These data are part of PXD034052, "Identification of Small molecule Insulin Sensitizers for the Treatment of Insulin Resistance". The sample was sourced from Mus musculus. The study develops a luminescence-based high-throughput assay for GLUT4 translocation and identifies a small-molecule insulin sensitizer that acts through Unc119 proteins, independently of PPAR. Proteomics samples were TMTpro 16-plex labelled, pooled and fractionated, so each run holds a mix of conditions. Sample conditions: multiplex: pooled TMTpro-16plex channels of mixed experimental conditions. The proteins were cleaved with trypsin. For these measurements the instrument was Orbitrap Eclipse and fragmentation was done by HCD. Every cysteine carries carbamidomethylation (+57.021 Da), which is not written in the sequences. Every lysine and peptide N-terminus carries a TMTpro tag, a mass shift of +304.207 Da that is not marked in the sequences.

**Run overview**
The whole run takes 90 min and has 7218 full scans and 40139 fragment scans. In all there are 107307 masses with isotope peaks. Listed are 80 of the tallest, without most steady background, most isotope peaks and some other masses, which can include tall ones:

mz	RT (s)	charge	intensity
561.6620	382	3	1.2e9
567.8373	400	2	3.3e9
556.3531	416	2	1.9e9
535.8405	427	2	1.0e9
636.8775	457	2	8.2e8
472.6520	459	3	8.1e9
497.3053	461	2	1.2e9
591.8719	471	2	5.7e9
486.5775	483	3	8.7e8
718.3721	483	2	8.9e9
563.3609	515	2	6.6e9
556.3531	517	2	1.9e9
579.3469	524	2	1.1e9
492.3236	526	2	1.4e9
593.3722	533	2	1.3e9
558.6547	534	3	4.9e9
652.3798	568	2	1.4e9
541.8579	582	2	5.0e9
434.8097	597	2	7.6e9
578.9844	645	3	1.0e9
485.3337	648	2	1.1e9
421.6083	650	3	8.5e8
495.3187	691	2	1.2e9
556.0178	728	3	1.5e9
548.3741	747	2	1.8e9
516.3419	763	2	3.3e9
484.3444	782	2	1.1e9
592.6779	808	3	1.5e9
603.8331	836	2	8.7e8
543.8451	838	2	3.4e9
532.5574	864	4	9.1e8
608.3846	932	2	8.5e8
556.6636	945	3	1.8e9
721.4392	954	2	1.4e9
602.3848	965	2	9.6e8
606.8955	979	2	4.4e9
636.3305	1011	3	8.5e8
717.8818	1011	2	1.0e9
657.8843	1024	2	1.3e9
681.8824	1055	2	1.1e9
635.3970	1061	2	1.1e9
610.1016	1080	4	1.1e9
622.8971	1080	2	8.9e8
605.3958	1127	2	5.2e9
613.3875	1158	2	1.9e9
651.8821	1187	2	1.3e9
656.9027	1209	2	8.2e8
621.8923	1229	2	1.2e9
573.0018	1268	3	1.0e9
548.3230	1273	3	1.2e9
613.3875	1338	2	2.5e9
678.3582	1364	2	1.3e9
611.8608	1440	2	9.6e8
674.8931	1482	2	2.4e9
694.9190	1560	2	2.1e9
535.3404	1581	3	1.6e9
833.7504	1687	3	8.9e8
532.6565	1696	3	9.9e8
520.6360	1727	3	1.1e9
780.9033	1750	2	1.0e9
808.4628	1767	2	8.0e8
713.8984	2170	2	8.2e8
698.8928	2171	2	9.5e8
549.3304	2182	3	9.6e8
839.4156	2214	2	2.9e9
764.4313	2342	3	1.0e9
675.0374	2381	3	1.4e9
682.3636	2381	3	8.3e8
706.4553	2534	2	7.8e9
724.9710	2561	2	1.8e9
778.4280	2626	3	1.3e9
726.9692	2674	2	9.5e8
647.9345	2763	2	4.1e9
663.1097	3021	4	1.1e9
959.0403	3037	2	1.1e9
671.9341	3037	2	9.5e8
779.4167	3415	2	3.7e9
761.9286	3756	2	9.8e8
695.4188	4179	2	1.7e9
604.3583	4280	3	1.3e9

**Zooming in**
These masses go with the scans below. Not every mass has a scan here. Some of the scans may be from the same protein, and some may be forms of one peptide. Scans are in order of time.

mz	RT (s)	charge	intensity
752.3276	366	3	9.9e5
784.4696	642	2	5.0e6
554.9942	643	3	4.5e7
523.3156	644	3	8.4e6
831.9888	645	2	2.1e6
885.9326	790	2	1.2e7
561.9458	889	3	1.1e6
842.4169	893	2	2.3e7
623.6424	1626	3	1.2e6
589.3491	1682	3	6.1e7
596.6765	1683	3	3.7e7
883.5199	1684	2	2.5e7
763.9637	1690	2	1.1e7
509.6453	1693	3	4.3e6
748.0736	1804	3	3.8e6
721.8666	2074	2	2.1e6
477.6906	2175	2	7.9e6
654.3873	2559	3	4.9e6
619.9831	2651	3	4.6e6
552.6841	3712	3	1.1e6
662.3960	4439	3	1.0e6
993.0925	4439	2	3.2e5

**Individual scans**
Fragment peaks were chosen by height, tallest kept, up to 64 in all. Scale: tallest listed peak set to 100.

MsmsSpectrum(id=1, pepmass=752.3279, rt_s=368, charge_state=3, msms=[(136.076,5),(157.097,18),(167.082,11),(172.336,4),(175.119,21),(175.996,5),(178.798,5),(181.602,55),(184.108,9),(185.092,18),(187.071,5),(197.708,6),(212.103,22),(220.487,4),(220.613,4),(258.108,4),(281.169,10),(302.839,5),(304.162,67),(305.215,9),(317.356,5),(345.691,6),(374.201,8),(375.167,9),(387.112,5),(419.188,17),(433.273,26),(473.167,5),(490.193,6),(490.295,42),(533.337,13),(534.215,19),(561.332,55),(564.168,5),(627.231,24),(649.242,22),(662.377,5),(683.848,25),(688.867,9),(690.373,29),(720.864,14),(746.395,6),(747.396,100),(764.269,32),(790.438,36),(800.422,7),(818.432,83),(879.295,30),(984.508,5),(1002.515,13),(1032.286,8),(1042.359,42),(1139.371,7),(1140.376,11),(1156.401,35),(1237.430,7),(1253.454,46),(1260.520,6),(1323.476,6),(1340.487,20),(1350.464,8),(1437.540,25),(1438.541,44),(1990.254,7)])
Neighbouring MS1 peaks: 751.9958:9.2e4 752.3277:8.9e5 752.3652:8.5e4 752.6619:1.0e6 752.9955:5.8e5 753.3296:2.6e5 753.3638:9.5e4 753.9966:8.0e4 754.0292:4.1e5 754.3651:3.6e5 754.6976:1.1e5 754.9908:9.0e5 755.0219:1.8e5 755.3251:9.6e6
First choice: QGAEGAPSPNYDDDDDER (99%)
Ion assignments:
m/z 747.396: b5
m/z 818.432: b6
m/z 304.162: y2
m/z 561.332: b3
m/z 1253.454: y10
m/z 1438.541: y12 M+1
m/z 490.295: b2
m/z 1042.359: y8
m/z 790.438: a6
m/z 1156.401: y9
m/z 764.269: y6
m/z 879.295: y7
m/z 690.373: b4
m/z 433.273: b1
m/z 1437.540: y12
m/z 627.231: y10^2+
m/z 212.103: PN internal
m/z 649.242: y5
m/z 175.119: y1
m/z 1340.487: y11
m/z 534.215: y4
m/z 157.097: PS-CO internal
m/z 185.092: PS internal
m/z 419.188: y3
m/z 533.337: a3
m/z 1002.515: b8
m/z 167.082: PS-H2O internal
m/z 184.108: PN-CO internal
m/z 375.167: PNY internal
m/z 305.215: cleaved tag
m/z 1139.371: y9-NH3
m/z 800.422: b6-H2O
m/z 490.193: PNYD internal
m/z 662.377: a4
m/z 136.076: imm Y
m/z 984.508: b8-H2O
m/z 187.071: EG internal
m/z 258.108: GAE internal

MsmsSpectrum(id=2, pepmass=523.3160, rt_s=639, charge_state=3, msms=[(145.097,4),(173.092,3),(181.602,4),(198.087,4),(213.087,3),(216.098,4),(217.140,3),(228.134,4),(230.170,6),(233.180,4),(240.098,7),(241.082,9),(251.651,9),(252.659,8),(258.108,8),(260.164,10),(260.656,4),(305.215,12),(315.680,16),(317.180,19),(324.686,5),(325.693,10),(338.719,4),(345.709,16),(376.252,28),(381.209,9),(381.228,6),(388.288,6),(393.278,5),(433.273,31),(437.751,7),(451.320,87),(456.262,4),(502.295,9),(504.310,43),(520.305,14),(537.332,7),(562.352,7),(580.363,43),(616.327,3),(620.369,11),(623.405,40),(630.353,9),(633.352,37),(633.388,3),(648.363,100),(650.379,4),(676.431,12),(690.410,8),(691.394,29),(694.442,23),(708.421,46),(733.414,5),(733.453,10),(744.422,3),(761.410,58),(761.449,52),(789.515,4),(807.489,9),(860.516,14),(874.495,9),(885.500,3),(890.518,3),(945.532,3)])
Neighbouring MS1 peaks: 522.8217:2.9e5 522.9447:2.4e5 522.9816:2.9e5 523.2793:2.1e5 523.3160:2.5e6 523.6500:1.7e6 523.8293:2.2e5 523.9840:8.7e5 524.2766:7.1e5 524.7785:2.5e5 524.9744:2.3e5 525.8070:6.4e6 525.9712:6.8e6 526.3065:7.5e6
First choice: QSQLVQEK (99%)
Ion assignments:
m/z 648.363: b3
m/z 451.320: y1
m/z 761.449: b4
m/z 708.421: y3
m/z 580.363: y2
m/z 433.273: b1
m/z 691.394: y3-NH3
m/z 345.709: y3-H2O^2+
m/z 520.305: b2
m/z 860.516: b5
m/z 305.215: cleaved tag
m/z 620.369: a3
m/z 733.453: a4
m/z 630.353: b3-H2O
m/z 807.489: y4
m/z 502.295: b2-H2O
m/z 690.410: y3-H2O
m/z 258.108: QE internal
m/z 240.098: QE-H2O internal
m/z 562.352: y2-H2O
m/z 216.098: SQ internal
m/z 228.134: VQ internal
m/z 198.087: SQ-H2O internal
m/z 744.422: b4-NH3

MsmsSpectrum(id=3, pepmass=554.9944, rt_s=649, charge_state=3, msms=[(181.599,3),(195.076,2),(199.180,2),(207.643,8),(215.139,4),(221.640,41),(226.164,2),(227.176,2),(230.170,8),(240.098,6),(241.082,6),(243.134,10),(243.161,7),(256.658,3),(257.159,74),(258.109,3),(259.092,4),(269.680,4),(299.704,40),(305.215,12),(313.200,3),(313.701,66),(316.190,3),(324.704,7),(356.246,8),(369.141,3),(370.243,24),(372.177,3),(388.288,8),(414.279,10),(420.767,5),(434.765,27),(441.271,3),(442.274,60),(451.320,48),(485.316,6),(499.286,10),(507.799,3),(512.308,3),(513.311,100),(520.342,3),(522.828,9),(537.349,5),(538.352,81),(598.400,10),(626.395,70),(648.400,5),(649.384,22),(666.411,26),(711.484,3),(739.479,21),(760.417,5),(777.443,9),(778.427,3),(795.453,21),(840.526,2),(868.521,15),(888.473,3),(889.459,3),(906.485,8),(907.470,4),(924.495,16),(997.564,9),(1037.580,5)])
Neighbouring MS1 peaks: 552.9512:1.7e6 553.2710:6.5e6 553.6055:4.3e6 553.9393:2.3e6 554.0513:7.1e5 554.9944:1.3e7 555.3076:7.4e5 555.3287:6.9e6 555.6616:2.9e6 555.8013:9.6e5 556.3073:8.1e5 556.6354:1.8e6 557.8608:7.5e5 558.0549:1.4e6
First choice: HALLEEQSK (99%)
Ion assignments:
m/z 513.311: b2
m/z 538.352: y2
m/z 257.159: b2^2+
m/z 626.395: b3
m/z 313.701: b3^2+
m/z 442.274: b1
m/z 451.320: y1
m/z 221.640: b1^2+
m/z 434.765: b5^2+
m/z 666.411: y3
m/z 370.243: b4^2+
m/z 649.384: y3-NH3
m/z 795.453: y4
m/z 739.479: b4
m/z 924.495: y5
m/z 868.521: b5
m/z 305.215: cleaved tag
m/z 598.400: a3
m/z 414.279: a1
m/z 243.134: LE internal
m/z 499.286: b6^2+
m/z 777.443: y4-H2O
m/z 997.564: b6
m/z 906.485: y5-H2O
m/z 324.704: y3-H2O^2+
m/z 240.098: EQ-H2O internal
m/z 241.082: EE-H2O internal
m/z 485.316: a2
m/z 648.400: y3-H2O
m/z 1037.580: y6
m/z 907.470: y5-NH3
m/z 215.139: LE-CO internal
m/z 259.092: EE internal
m/z 269.680: y2^2+
m/z 711.484: a4
m/z 520.342: y2-H2O
m/z 258.109: EQ internal
m/z 372.177: LEE internal
m/z 778.427: y4-NH3
m/z 226.164: y1^2+
m/z 227.176: LL internal
m/z 840.526: a5
m/z 199.180: LL-CO internal

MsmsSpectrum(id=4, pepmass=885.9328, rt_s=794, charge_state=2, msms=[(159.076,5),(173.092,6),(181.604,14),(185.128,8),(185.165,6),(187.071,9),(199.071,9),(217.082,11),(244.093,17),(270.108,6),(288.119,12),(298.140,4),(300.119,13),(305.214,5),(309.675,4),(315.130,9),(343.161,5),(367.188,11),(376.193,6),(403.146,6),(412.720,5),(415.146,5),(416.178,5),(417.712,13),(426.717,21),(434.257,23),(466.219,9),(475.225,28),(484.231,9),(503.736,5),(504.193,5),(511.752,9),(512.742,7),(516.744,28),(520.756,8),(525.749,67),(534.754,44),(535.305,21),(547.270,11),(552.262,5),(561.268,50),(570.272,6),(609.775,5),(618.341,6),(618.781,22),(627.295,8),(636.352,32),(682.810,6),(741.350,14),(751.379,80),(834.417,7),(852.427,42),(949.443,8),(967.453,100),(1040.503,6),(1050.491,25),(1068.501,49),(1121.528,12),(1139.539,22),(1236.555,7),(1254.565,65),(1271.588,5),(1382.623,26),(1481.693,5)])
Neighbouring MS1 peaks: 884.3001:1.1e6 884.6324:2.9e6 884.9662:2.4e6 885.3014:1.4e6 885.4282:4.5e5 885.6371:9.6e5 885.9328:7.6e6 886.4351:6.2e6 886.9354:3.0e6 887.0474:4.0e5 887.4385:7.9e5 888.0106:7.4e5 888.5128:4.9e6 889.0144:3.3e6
First choice: ETTDTDTADQVIAS (99%)
Ion assignments:
m/z 967.453: b6
m/z 751.379: b4
m/z 1254.565: b9
m/z 1068.501: b7
m/z 852.427: b5
m/z 636.352: b3
m/z 1382.623: b10
m/z 1050.491: b7-H2O
m/z 434.257: b1
m/z 1139.539: b8
m/z 535.305: b2
m/z 244.093: DQ internal
m/z 288.119: DTA internal
m/z 1121.528: b8-H2O
m/z 217.082: TD internal
m/z 187.071: AD internal
m/z 315.130: ADQ internal
m/z 199.071: TD-H2O internal
m/z 949.443: b6-H2O
m/z 185.128: IA internal
m/z 1236.555: y12
m/z 834.417: b5-H2O
m/z 1040.503: a7
m/z 618.341: b3-H2O
m/z 270.108: DTA-H2O internal
m/z 403.146: DTAD internal
m/z 173.092: TA internal
m/z 305.214: cleaved tag
m/z 1481.693: b11
m/z 343.161: DQV internal
m/z 416.178: TADQ internal
m/z 159.076: y2-H2O

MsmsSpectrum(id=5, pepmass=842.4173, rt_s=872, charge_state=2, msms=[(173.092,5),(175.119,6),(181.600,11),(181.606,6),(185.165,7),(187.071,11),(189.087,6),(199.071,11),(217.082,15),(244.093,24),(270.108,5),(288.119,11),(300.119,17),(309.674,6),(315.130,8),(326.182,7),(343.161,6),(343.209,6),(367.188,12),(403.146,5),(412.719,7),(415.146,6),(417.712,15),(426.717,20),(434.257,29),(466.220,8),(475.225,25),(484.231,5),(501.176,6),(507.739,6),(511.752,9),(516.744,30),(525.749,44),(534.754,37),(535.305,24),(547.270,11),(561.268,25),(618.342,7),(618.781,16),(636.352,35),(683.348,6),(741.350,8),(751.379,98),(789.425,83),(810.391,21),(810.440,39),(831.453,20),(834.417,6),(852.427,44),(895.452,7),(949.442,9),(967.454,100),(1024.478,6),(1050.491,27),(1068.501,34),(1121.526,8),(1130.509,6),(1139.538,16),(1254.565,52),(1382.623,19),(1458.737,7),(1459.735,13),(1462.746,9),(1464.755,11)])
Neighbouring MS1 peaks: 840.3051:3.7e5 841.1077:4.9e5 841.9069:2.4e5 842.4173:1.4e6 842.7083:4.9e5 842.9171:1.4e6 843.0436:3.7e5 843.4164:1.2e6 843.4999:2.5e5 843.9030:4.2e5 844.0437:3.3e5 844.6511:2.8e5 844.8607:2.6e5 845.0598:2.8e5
Compared with scan 4, the neutral mass is about 87.03 Da lighter. The peaks in common include that scan's b3, b4, b5, b6, b7, b8, b9 and b10.
First choice: ETTDTDTADQVIA (99%)
Ion assignments:
m/z 967.454: b6
m/z 751.379: b4
m/z 1254.565: b9
m/z 852.427: b5
m/z 636.352: b3
m/z 1068.501: b7
m/z 434.257: b1
m/z 1050.491: b7-H2O
m/z 535.305: b2
m/z 244.093: DQ internal
m/z 1382.623: b10
m/z 1139.538: b8
m/z 217.082: TD internal
m/z 288.119: DTA internal
m/z 199.071: TD-H2O internal
m/z 187.071: AD internal
m/z 949.442: b6-H2O
m/z 315.130: ADQ internal
m/z 1121.526: b8-H2O
m/z 618.342: b3-H2O
m/z 834.417: b5-H2O
m/z 343.161: DQV internal
m/z 189.087: TD-CO internal
m/z 173.092: TA internal
m/z 270.108: DTA-H2O internal
m/z 403.146: DTAD internal

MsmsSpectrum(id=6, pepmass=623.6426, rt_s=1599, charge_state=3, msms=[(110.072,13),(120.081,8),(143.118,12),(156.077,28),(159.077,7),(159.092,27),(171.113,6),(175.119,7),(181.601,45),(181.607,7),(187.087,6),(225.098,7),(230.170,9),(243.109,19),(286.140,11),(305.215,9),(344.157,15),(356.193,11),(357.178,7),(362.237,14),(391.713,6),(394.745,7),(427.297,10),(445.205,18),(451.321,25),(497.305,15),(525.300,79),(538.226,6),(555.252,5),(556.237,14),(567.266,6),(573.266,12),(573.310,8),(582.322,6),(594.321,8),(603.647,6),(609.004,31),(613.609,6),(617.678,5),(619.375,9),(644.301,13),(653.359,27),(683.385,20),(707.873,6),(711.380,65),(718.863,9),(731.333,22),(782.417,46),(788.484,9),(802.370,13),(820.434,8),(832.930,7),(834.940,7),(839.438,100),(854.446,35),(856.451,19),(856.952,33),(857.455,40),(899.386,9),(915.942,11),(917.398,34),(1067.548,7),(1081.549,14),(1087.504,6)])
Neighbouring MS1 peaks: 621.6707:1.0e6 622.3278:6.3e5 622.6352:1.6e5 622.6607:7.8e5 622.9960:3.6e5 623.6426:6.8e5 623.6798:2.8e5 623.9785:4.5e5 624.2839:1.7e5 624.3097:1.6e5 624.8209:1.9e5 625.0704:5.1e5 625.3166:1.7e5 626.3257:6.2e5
First choice: GYWAGLDASAQTTSH (99%)
Ion assignments:
m/z 839.438: b5
m/z 525.300: b2
m/z 711.380: b3
m/z 782.417: b4
m/z 917.398: y9
m/z 156.077: y1
m/z 159.092: imm W
m/z 731.333: y7
m/z 683.385: a3
m/z 243.109: y2
m/z 445.205: y4
m/z 344.157: y3
m/z 497.305: a2
m/z 556.237: y5-NH3
m/z 362.237: b1
m/z 644.301: y6
m/z 110.072: imm H
m/z 802.370: y8
m/z 143.118: GL-CO internal
m/z 573.266: y5
m/z 286.140: GLD internal
m/z 305.215: cleaved tag
m/z 899.386: y9-H2O
m/z 159.077: AS internal
m/z 1067.548: b7
m/z 357.178: AGLD internal
m/z 225.098: y2-H2O
m/z 171.113: GL internal
m/z 1087.504: y11
m/z 555.252: y5-H2O

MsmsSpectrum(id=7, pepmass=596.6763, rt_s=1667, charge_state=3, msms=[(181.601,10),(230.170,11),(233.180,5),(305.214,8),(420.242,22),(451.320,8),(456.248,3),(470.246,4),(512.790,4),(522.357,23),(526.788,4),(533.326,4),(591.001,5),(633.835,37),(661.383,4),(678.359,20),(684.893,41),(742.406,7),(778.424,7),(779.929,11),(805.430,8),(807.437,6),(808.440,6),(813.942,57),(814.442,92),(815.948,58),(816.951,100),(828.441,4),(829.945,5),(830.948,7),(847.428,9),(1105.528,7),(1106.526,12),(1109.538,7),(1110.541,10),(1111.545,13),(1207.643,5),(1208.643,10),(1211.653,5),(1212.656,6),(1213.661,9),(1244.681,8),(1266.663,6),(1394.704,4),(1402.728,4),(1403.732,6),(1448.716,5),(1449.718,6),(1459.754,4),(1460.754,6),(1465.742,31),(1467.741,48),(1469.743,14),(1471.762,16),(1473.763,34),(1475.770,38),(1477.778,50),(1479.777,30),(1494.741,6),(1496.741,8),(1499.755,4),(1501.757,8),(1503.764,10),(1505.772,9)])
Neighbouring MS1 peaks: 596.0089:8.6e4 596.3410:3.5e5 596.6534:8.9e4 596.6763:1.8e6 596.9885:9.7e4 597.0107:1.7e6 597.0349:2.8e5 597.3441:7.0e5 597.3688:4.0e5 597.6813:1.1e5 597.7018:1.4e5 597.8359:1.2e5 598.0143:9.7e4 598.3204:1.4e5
First choice: no peptide assigned

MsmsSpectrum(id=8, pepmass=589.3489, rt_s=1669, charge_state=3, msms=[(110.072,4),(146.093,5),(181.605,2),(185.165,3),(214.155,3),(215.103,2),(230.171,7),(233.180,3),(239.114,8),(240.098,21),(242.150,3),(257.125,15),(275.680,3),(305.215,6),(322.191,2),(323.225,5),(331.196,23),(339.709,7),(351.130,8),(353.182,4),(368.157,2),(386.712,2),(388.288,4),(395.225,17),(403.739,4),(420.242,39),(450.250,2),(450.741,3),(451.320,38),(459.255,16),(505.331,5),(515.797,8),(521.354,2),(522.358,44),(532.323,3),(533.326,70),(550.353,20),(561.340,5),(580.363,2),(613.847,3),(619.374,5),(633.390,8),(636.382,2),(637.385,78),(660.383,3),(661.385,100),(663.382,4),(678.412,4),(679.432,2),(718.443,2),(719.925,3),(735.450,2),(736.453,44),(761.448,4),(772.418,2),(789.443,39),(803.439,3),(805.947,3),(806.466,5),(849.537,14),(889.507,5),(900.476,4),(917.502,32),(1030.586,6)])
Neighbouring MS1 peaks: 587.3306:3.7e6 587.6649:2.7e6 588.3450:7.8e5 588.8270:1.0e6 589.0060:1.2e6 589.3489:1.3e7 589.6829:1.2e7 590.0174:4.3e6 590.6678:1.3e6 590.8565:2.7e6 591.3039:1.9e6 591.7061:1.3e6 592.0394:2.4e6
First choice: DLQQQLVDAK (99%)
Ion assignments:
m/z 661.385: b3
m/z 637.385: y3
m/z 533.326: b2
m/z 522.358: y2
m/z 736.453: y4
m/z 789.443: b4
m/z 420.242: b1
m/z 451.320: y1
m/z 917.502: b5
m/z 257.125: QQ internal
m/z 849.537: y5
m/z 633.390: a3
m/z 1030.586: b6
m/z 305.215: cleaved tag
m/z 505.331: a2
m/z 889.507: a5
m/z 619.374: y3-H2O
m/z 761.448: a4
m/z 900.476: b5-NH3
m/z 242.150: LQ internal
m/z 214.155: LQ-CO internal
m/z 718.443: y4-H2O
m/z 772.418: b4-NH3
m/z 215.103: VD internal

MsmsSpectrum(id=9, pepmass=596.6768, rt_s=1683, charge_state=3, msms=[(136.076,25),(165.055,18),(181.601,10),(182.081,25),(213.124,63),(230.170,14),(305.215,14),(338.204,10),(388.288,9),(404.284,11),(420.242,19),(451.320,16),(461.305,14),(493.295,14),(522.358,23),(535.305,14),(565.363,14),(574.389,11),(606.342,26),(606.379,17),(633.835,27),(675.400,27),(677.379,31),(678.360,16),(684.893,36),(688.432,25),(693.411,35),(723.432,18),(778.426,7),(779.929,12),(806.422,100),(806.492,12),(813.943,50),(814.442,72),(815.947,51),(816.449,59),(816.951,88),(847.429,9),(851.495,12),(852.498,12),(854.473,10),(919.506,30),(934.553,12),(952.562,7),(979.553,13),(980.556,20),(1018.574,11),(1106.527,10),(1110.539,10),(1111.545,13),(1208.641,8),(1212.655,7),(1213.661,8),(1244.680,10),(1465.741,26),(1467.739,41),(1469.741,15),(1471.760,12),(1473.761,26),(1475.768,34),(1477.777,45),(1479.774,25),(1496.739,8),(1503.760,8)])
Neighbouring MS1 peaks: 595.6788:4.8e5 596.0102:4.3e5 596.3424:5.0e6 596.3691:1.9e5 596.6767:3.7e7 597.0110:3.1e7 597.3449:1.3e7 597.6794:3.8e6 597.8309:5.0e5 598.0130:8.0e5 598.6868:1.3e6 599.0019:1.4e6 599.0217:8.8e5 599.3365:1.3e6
First choice: no reliable match

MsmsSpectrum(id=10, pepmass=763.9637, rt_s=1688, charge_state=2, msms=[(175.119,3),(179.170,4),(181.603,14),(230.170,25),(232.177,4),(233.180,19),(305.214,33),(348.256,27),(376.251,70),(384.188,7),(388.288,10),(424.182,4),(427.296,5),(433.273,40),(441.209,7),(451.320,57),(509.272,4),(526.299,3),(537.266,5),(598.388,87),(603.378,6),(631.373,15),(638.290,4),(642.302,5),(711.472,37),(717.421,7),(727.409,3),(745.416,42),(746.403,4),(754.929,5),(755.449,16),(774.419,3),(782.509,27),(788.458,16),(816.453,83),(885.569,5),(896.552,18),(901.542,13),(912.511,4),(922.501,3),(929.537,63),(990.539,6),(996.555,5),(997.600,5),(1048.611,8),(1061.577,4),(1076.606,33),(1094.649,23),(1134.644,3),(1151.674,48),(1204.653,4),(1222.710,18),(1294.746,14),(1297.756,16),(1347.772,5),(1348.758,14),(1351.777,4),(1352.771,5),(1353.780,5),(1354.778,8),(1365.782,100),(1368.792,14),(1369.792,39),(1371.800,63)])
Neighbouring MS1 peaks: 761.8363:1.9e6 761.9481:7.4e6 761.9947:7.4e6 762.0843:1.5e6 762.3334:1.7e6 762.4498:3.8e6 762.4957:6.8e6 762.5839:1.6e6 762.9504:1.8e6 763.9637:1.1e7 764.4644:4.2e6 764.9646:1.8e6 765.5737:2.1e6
First choice: AGPTNAIFK (99%)
Ion assignments:
m/z 598.388: y2
m/z 816.453: b6
m/z 376.251: b1
m/z 929.537: b7
m/z 451.320: y1
m/z 1151.674: y8
m/z 745.416: b5
m/z 433.273: b2
m/z 711.472: y3
m/z 1076.606: b8
m/z 305.214: cleaved tag
m/z 348.256: a1
m/z 782.509: y4
m/z 1094.649: y7
m/z 896.552: y5
m/z 755.449: p-NH3^2+
m/z 788.458: a6
m/z 631.373: b4
m/z 901.542: a7
m/z 1048.611: a8
m/z 384.188: PTNA internal
m/z 717.421: a5
m/z 603.378: a4
m/z 997.600: y6
m/z 912.511: b7-NH3
m/z 727.409: b5-H2O
m/z 1134.644: y8-NH3

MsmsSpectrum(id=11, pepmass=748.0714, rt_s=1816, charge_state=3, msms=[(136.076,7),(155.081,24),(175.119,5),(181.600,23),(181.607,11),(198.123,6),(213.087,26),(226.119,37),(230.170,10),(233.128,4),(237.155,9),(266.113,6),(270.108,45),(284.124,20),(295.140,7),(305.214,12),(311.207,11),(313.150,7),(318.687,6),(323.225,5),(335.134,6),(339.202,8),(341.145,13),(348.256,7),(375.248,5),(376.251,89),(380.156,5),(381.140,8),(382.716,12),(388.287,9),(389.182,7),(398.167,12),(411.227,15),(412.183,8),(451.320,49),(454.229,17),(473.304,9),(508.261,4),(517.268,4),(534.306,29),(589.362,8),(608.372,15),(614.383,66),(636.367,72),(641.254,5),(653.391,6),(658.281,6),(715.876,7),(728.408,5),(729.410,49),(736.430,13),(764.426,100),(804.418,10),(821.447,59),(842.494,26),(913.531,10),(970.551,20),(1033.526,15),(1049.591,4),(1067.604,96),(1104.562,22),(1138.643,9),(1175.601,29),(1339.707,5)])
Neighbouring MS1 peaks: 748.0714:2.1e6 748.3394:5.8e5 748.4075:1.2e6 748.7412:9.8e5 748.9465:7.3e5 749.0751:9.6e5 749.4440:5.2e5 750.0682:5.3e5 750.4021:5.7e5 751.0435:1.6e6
First choice: APYQGPDAAPGALDYK (99%)
Ion assignments:
m/z 764.426: b4
m/z 1067.604: y7
m/z 376.251: b1
m/z 636.367: b3
m/z 614.383: y2
m/z 821.447: b5
m/z 451.320: y1
m/z 729.410: y3
m/z 270.108: GPD internal
m/z 226.119: APG internal
m/z 1175.601: b9
m/z 534.306: y7^2+
m/z 213.087: PD internal
m/z 842.494: y4
m/z 155.081: GP internal
m/z 1104.562: b8
m/z 284.124: PDA internal
m/z 970.551: y6
m/z 454.229: PGALD internal
m/z 608.372: a3
m/z 1033.526: b7
m/z 341.145: GPDA internal
m/z 736.430: a4
m/z 305.214: cleaved tag
m/z 398.167: QGPD internal
m/z 913.531: y5
m/z 804.418: b5-NH3
m/z 473.304: b2
m/z 1138.643: y8
m/z 339.202: PGAL internal
m/z 389.182: PYQ internal
m/z 348.256: a1
m/z 136.076: imm Y
m/z 658.281: PYQGPD internal
m/z 1049.591: y7-H2O

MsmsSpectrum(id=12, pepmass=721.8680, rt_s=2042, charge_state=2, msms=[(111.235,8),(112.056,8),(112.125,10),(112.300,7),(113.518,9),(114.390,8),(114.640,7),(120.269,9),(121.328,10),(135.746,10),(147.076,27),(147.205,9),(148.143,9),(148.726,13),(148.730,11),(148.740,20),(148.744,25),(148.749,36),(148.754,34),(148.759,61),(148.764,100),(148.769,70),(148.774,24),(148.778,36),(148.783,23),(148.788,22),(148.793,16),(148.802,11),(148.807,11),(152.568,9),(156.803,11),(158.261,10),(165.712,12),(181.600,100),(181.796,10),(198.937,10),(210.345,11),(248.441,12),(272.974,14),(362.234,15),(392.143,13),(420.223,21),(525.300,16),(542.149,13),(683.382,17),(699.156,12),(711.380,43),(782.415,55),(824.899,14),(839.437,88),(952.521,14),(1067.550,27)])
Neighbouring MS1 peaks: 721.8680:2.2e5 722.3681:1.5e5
Relative to scan 6, this peptide measures about 426.18 Da lighter. Shared peaks include that scan's b1, b2, b3, b4, b5 and b7. Shifted by that mass: scan 6's y5 to 147.076 (y1 here).
First choice: GYWAGLDASAQ (99%)
Ion assignments:
m/z 839.437: b5
m/z 782.415: b4
m/z 711.380: b3
m/z 147.076: y1
m/z 1067.550: b7
m/z 683.382: a3
m/z 525.300: b2
m/z 362.234: b1
m/z 952.521: b6

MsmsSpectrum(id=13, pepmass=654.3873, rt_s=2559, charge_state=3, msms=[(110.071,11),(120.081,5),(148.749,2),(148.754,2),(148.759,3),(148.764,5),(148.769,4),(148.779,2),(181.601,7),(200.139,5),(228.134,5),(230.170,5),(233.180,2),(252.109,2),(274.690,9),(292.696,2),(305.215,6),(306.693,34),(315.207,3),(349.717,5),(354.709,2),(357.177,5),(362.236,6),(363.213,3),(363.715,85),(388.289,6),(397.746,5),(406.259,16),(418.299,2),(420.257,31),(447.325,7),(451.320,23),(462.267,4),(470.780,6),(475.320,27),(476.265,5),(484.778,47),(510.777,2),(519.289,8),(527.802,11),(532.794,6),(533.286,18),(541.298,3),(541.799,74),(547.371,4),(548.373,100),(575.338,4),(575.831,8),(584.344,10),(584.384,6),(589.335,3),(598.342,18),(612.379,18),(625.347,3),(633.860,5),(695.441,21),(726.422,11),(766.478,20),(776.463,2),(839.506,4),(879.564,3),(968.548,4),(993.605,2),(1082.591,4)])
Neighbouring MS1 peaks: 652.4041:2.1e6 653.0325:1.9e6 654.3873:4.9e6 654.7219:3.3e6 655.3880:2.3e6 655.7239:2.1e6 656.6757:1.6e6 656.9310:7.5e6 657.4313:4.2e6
First choice: GIHNLENIAFPK (99%)
Ion assignments:
m/z 548.373: y2
m/z 363.715: b4^2+
m/z 541.799: b7^2+
m/z 484.778: b6^2+
m/z 306.693: b3^2+
m/z 420.257: b5^2+
m/z 475.320: b2
m/z 451.320: y1
m/z 695.441: y3
m/z 766.478: y4
m/z 612.379: b3
m/z 598.342: b8^2+
m/z 533.286: b7-NH3^2+
m/z 726.422: b4
m/z 110.071: imm H
m/z 274.690: y2^2+
m/z 447.325: a2
m/z 532.794: b7-H2O^2+
m/z 362.236: b1
m/z 305.215: cleaved tag
m/z 584.384: a3
m/z 200.139: NL-CO internal
m/z 633.860: b9^2+
m/z 357.177: NLE internal
m/z 476.265: b6-NH3^2+
m/z 120.081: imm F
m/z 228.134: NL internal
m/z 839.506: b5
m/z 1082.591: b7
m/z 968.548: b6
m/z 879.564: y5
m/z 589.335: b8-H2O^2+
m/z 625.347: b9-NH3^2+
m/z 354.709: b4-H2O^2+
m/z 993.605: y6
m/z 252.109: HN internal

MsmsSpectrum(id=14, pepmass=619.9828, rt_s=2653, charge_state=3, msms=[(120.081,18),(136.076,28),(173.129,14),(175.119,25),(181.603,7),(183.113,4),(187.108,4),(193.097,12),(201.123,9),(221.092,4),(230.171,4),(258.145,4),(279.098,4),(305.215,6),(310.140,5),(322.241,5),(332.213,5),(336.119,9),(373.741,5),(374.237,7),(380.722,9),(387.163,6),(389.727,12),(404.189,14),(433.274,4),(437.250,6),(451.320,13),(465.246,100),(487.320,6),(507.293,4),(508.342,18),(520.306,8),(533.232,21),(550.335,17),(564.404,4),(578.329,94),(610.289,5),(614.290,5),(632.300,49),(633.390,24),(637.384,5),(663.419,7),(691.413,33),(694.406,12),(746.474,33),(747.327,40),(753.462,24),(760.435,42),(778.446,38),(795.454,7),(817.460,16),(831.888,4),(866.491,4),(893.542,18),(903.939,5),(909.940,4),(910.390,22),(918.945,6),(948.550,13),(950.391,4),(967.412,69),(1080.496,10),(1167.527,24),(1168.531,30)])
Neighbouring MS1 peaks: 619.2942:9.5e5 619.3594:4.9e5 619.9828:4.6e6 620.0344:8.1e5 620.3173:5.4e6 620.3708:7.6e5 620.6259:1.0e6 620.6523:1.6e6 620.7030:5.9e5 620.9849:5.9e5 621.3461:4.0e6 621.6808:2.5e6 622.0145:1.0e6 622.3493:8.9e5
First choice: CLISLGYDVENDR (99%)
Ion assignments:
m/z 465.246: b1
m/z 578.329: b2
m/z 967.412: y8
m/z 632.300: y5
m/z 760.435: b4-H2O
m/z 747.327: y6
m/z 778.446: b4
m/z 691.413: b3
m/z 1168.531: y10 M+1
m/z 136.076: imm Y
m/z 175.119: y1
m/z 1167.527: y10
m/z 910.390: y7
m/z 533.232: y4
m/z 550.335: a2
m/z 404.189: y3
m/z 173.129: IS-CO internal
m/z 948.550: b6
m/z 193.097: GY-CO internal
m/z 1080.496: y9
m/z 201.123: IS internal
m/z 336.119: GYD internal
m/z 663.419: a3
m/z 437.250: a1
m/z 387.163: y3-NH3
m/z 305.215: cleaved tag
m/z 614.290: y5-H2O
m/z 279.098: YD internal
m/z 221.092: GY internal
m/z 183.113: IS-H2O internal
m/z 258.145: SLG internal
m/z 950.391: y8-NH3

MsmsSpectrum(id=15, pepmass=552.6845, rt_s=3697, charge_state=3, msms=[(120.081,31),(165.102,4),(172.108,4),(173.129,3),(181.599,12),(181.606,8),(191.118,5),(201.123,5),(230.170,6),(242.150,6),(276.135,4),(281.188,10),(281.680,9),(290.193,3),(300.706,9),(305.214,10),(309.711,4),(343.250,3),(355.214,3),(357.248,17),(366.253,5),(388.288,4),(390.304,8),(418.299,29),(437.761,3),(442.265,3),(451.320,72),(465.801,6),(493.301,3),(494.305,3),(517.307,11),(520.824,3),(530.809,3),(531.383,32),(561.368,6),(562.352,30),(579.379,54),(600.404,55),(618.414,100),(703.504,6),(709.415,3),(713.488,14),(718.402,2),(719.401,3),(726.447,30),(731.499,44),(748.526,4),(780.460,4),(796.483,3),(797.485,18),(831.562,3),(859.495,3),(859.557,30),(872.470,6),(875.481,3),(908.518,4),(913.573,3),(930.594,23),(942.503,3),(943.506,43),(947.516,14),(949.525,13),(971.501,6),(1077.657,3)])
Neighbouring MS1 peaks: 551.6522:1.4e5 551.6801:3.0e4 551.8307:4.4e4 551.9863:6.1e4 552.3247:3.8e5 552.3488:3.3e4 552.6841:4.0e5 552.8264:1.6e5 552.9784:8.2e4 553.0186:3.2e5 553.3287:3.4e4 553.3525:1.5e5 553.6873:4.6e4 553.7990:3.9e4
First choice: ILSLQAFQK (99%)
Ion assignments:
m/z 618.414: b3
m/z 451.320: y1
m/z 600.404: b3-H2O
m/z 579.379: y2
m/z 731.499: b4
m/z 531.383: b2
m/z 120.081: imm F
m/z 859.557: b5
m/z 562.352: y2-NH3
m/z 726.447: y3
m/z 418.299: b1
m/z 930.594: b6
m/z 797.485: y4
m/z 713.488: b4-H2O
m/z 305.214: cleaved tag
m/z 281.680: y2-NH3^2+
m/z 390.304: a1
m/z 561.368: y2-H2O
m/z 242.150: LQ internal
m/z 703.504: a4
m/z 201.123: LS internal
m/z 780.460: y4-NH3
m/z 276.135: FQ internal
m/z 908.518: y5-NH3
m/z 709.415: y3-NH3
m/z 831.562: a5
m/z 355.214: y3-NH3^2+
m/z 173.129: LS-CO internal
m/z 290.193: y2^2+
m/z 913.573: b6-NH3
m/z 1077.657: b7
m/z 442.265: LSLQ internal

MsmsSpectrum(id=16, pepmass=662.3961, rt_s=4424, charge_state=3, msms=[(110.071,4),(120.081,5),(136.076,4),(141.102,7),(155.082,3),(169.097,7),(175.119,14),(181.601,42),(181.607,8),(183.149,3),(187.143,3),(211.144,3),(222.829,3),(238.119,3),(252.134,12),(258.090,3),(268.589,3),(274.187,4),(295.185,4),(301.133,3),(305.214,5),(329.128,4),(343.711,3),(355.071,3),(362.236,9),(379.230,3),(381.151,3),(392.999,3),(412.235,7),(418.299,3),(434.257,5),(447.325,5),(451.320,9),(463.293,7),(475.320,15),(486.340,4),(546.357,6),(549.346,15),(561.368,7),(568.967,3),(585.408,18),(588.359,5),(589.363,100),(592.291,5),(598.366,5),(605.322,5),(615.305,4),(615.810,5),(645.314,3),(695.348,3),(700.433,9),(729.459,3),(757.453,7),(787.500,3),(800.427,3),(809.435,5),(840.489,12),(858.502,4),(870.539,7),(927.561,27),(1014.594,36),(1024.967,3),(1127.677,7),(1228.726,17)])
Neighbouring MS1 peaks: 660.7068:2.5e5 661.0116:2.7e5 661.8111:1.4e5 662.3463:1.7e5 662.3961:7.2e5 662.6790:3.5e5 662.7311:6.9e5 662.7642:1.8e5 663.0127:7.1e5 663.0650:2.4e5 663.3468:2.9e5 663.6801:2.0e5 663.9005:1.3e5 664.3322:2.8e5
First choice: GLNPATLSGGIDVLVVR (99%)
Ion assignments:
m/z 589.363: b3
m/z 1014.594: y10
m/z 927.561: y9
m/z 585.408: y5
m/z 1228.726: y12
m/z 475.320: b2
m/z 175.119: y1
m/z 840.489: b6-H2O
m/z 362.236: b1
m/z 700.433: y6
m/z 169.097: PA internal
m/z 1127.677: y11
m/z 561.368: a3
m/z 870.539: y8
m/z 141.102: PA-CO internal
m/z 757.453: b5
m/z 447.325: a2
m/z 305.214: cleaved tag
m/z 486.340: y4
m/z 274.187: y2
m/z 858.502: b6
m/z 729.459: a5

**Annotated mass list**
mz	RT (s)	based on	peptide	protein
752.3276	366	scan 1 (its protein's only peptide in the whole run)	QGAEGAPSPNYDDDDDER	Cbl (rests on one peptide)
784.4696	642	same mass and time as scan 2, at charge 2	QSQLVQEK	Txlna
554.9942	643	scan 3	HALLEEQSK	Actn4
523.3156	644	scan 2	QSQLVQEK	Txlna
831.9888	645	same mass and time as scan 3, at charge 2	HALLEEQSK	Actn4
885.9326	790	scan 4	ETTDTDTADQVIAS	Actn4
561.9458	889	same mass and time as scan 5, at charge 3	ETTDTDTADQVIA	Actn4
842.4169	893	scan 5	ETTDTDTADQVIA	Actn4
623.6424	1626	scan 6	GYWAGLDASAQTTSH	Pcbp2
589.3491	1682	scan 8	DLQQQLVDAK	Txlna
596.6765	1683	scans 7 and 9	unknown	-
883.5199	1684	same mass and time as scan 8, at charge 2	DLQQQLVDAK	Txlna
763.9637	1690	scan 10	AGPTNAIFK	Pcbp2
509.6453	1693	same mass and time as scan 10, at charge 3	AGPTNAIFK	Pcbp2
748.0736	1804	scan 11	APYQGPDAAPGALDYK	Actn4
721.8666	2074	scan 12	GYWAGLDASAQ	Pcbp2
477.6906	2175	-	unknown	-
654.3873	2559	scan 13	GIHNLENIAFPK	Psmb2
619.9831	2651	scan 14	CLISLGYDVENDR	Actn4
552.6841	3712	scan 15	ILSLQAFQK	Lpin3
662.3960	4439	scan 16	GLNPATLSGGIDVLVVR	Lpin3
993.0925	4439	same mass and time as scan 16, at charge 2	GLNPATLSGGIDVLVVR	Lpin3

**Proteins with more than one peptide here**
- Scans 2 and 8: 2 peptides of Alpha-taxilin (Txlna, Q6PAM1). These scans cover residues 217-224 and 331-340 of its 554 residues.
- Scans 3, 4, 5, 11 and 14: 5 peptides of Alpha-actinin-4 (Actn4, P57780). These scans cover residues 636-644, 794-806, 839-852 and 885-900 of its 912 residues.
- Scans 6, 10 and 12: 3 peptides of Poly(rC)-binding protein 2 (Pcbp2, Q61990). These scans cover residues 62-70 and 273-287 of its 362 residues.
- Scans 15 and 16: 2 peptides of Phosphatidate phosphatase LPIN3 (Lpin3, Q99PI4). These scans cover residues 21-37 and 494-502 of its 848 residues.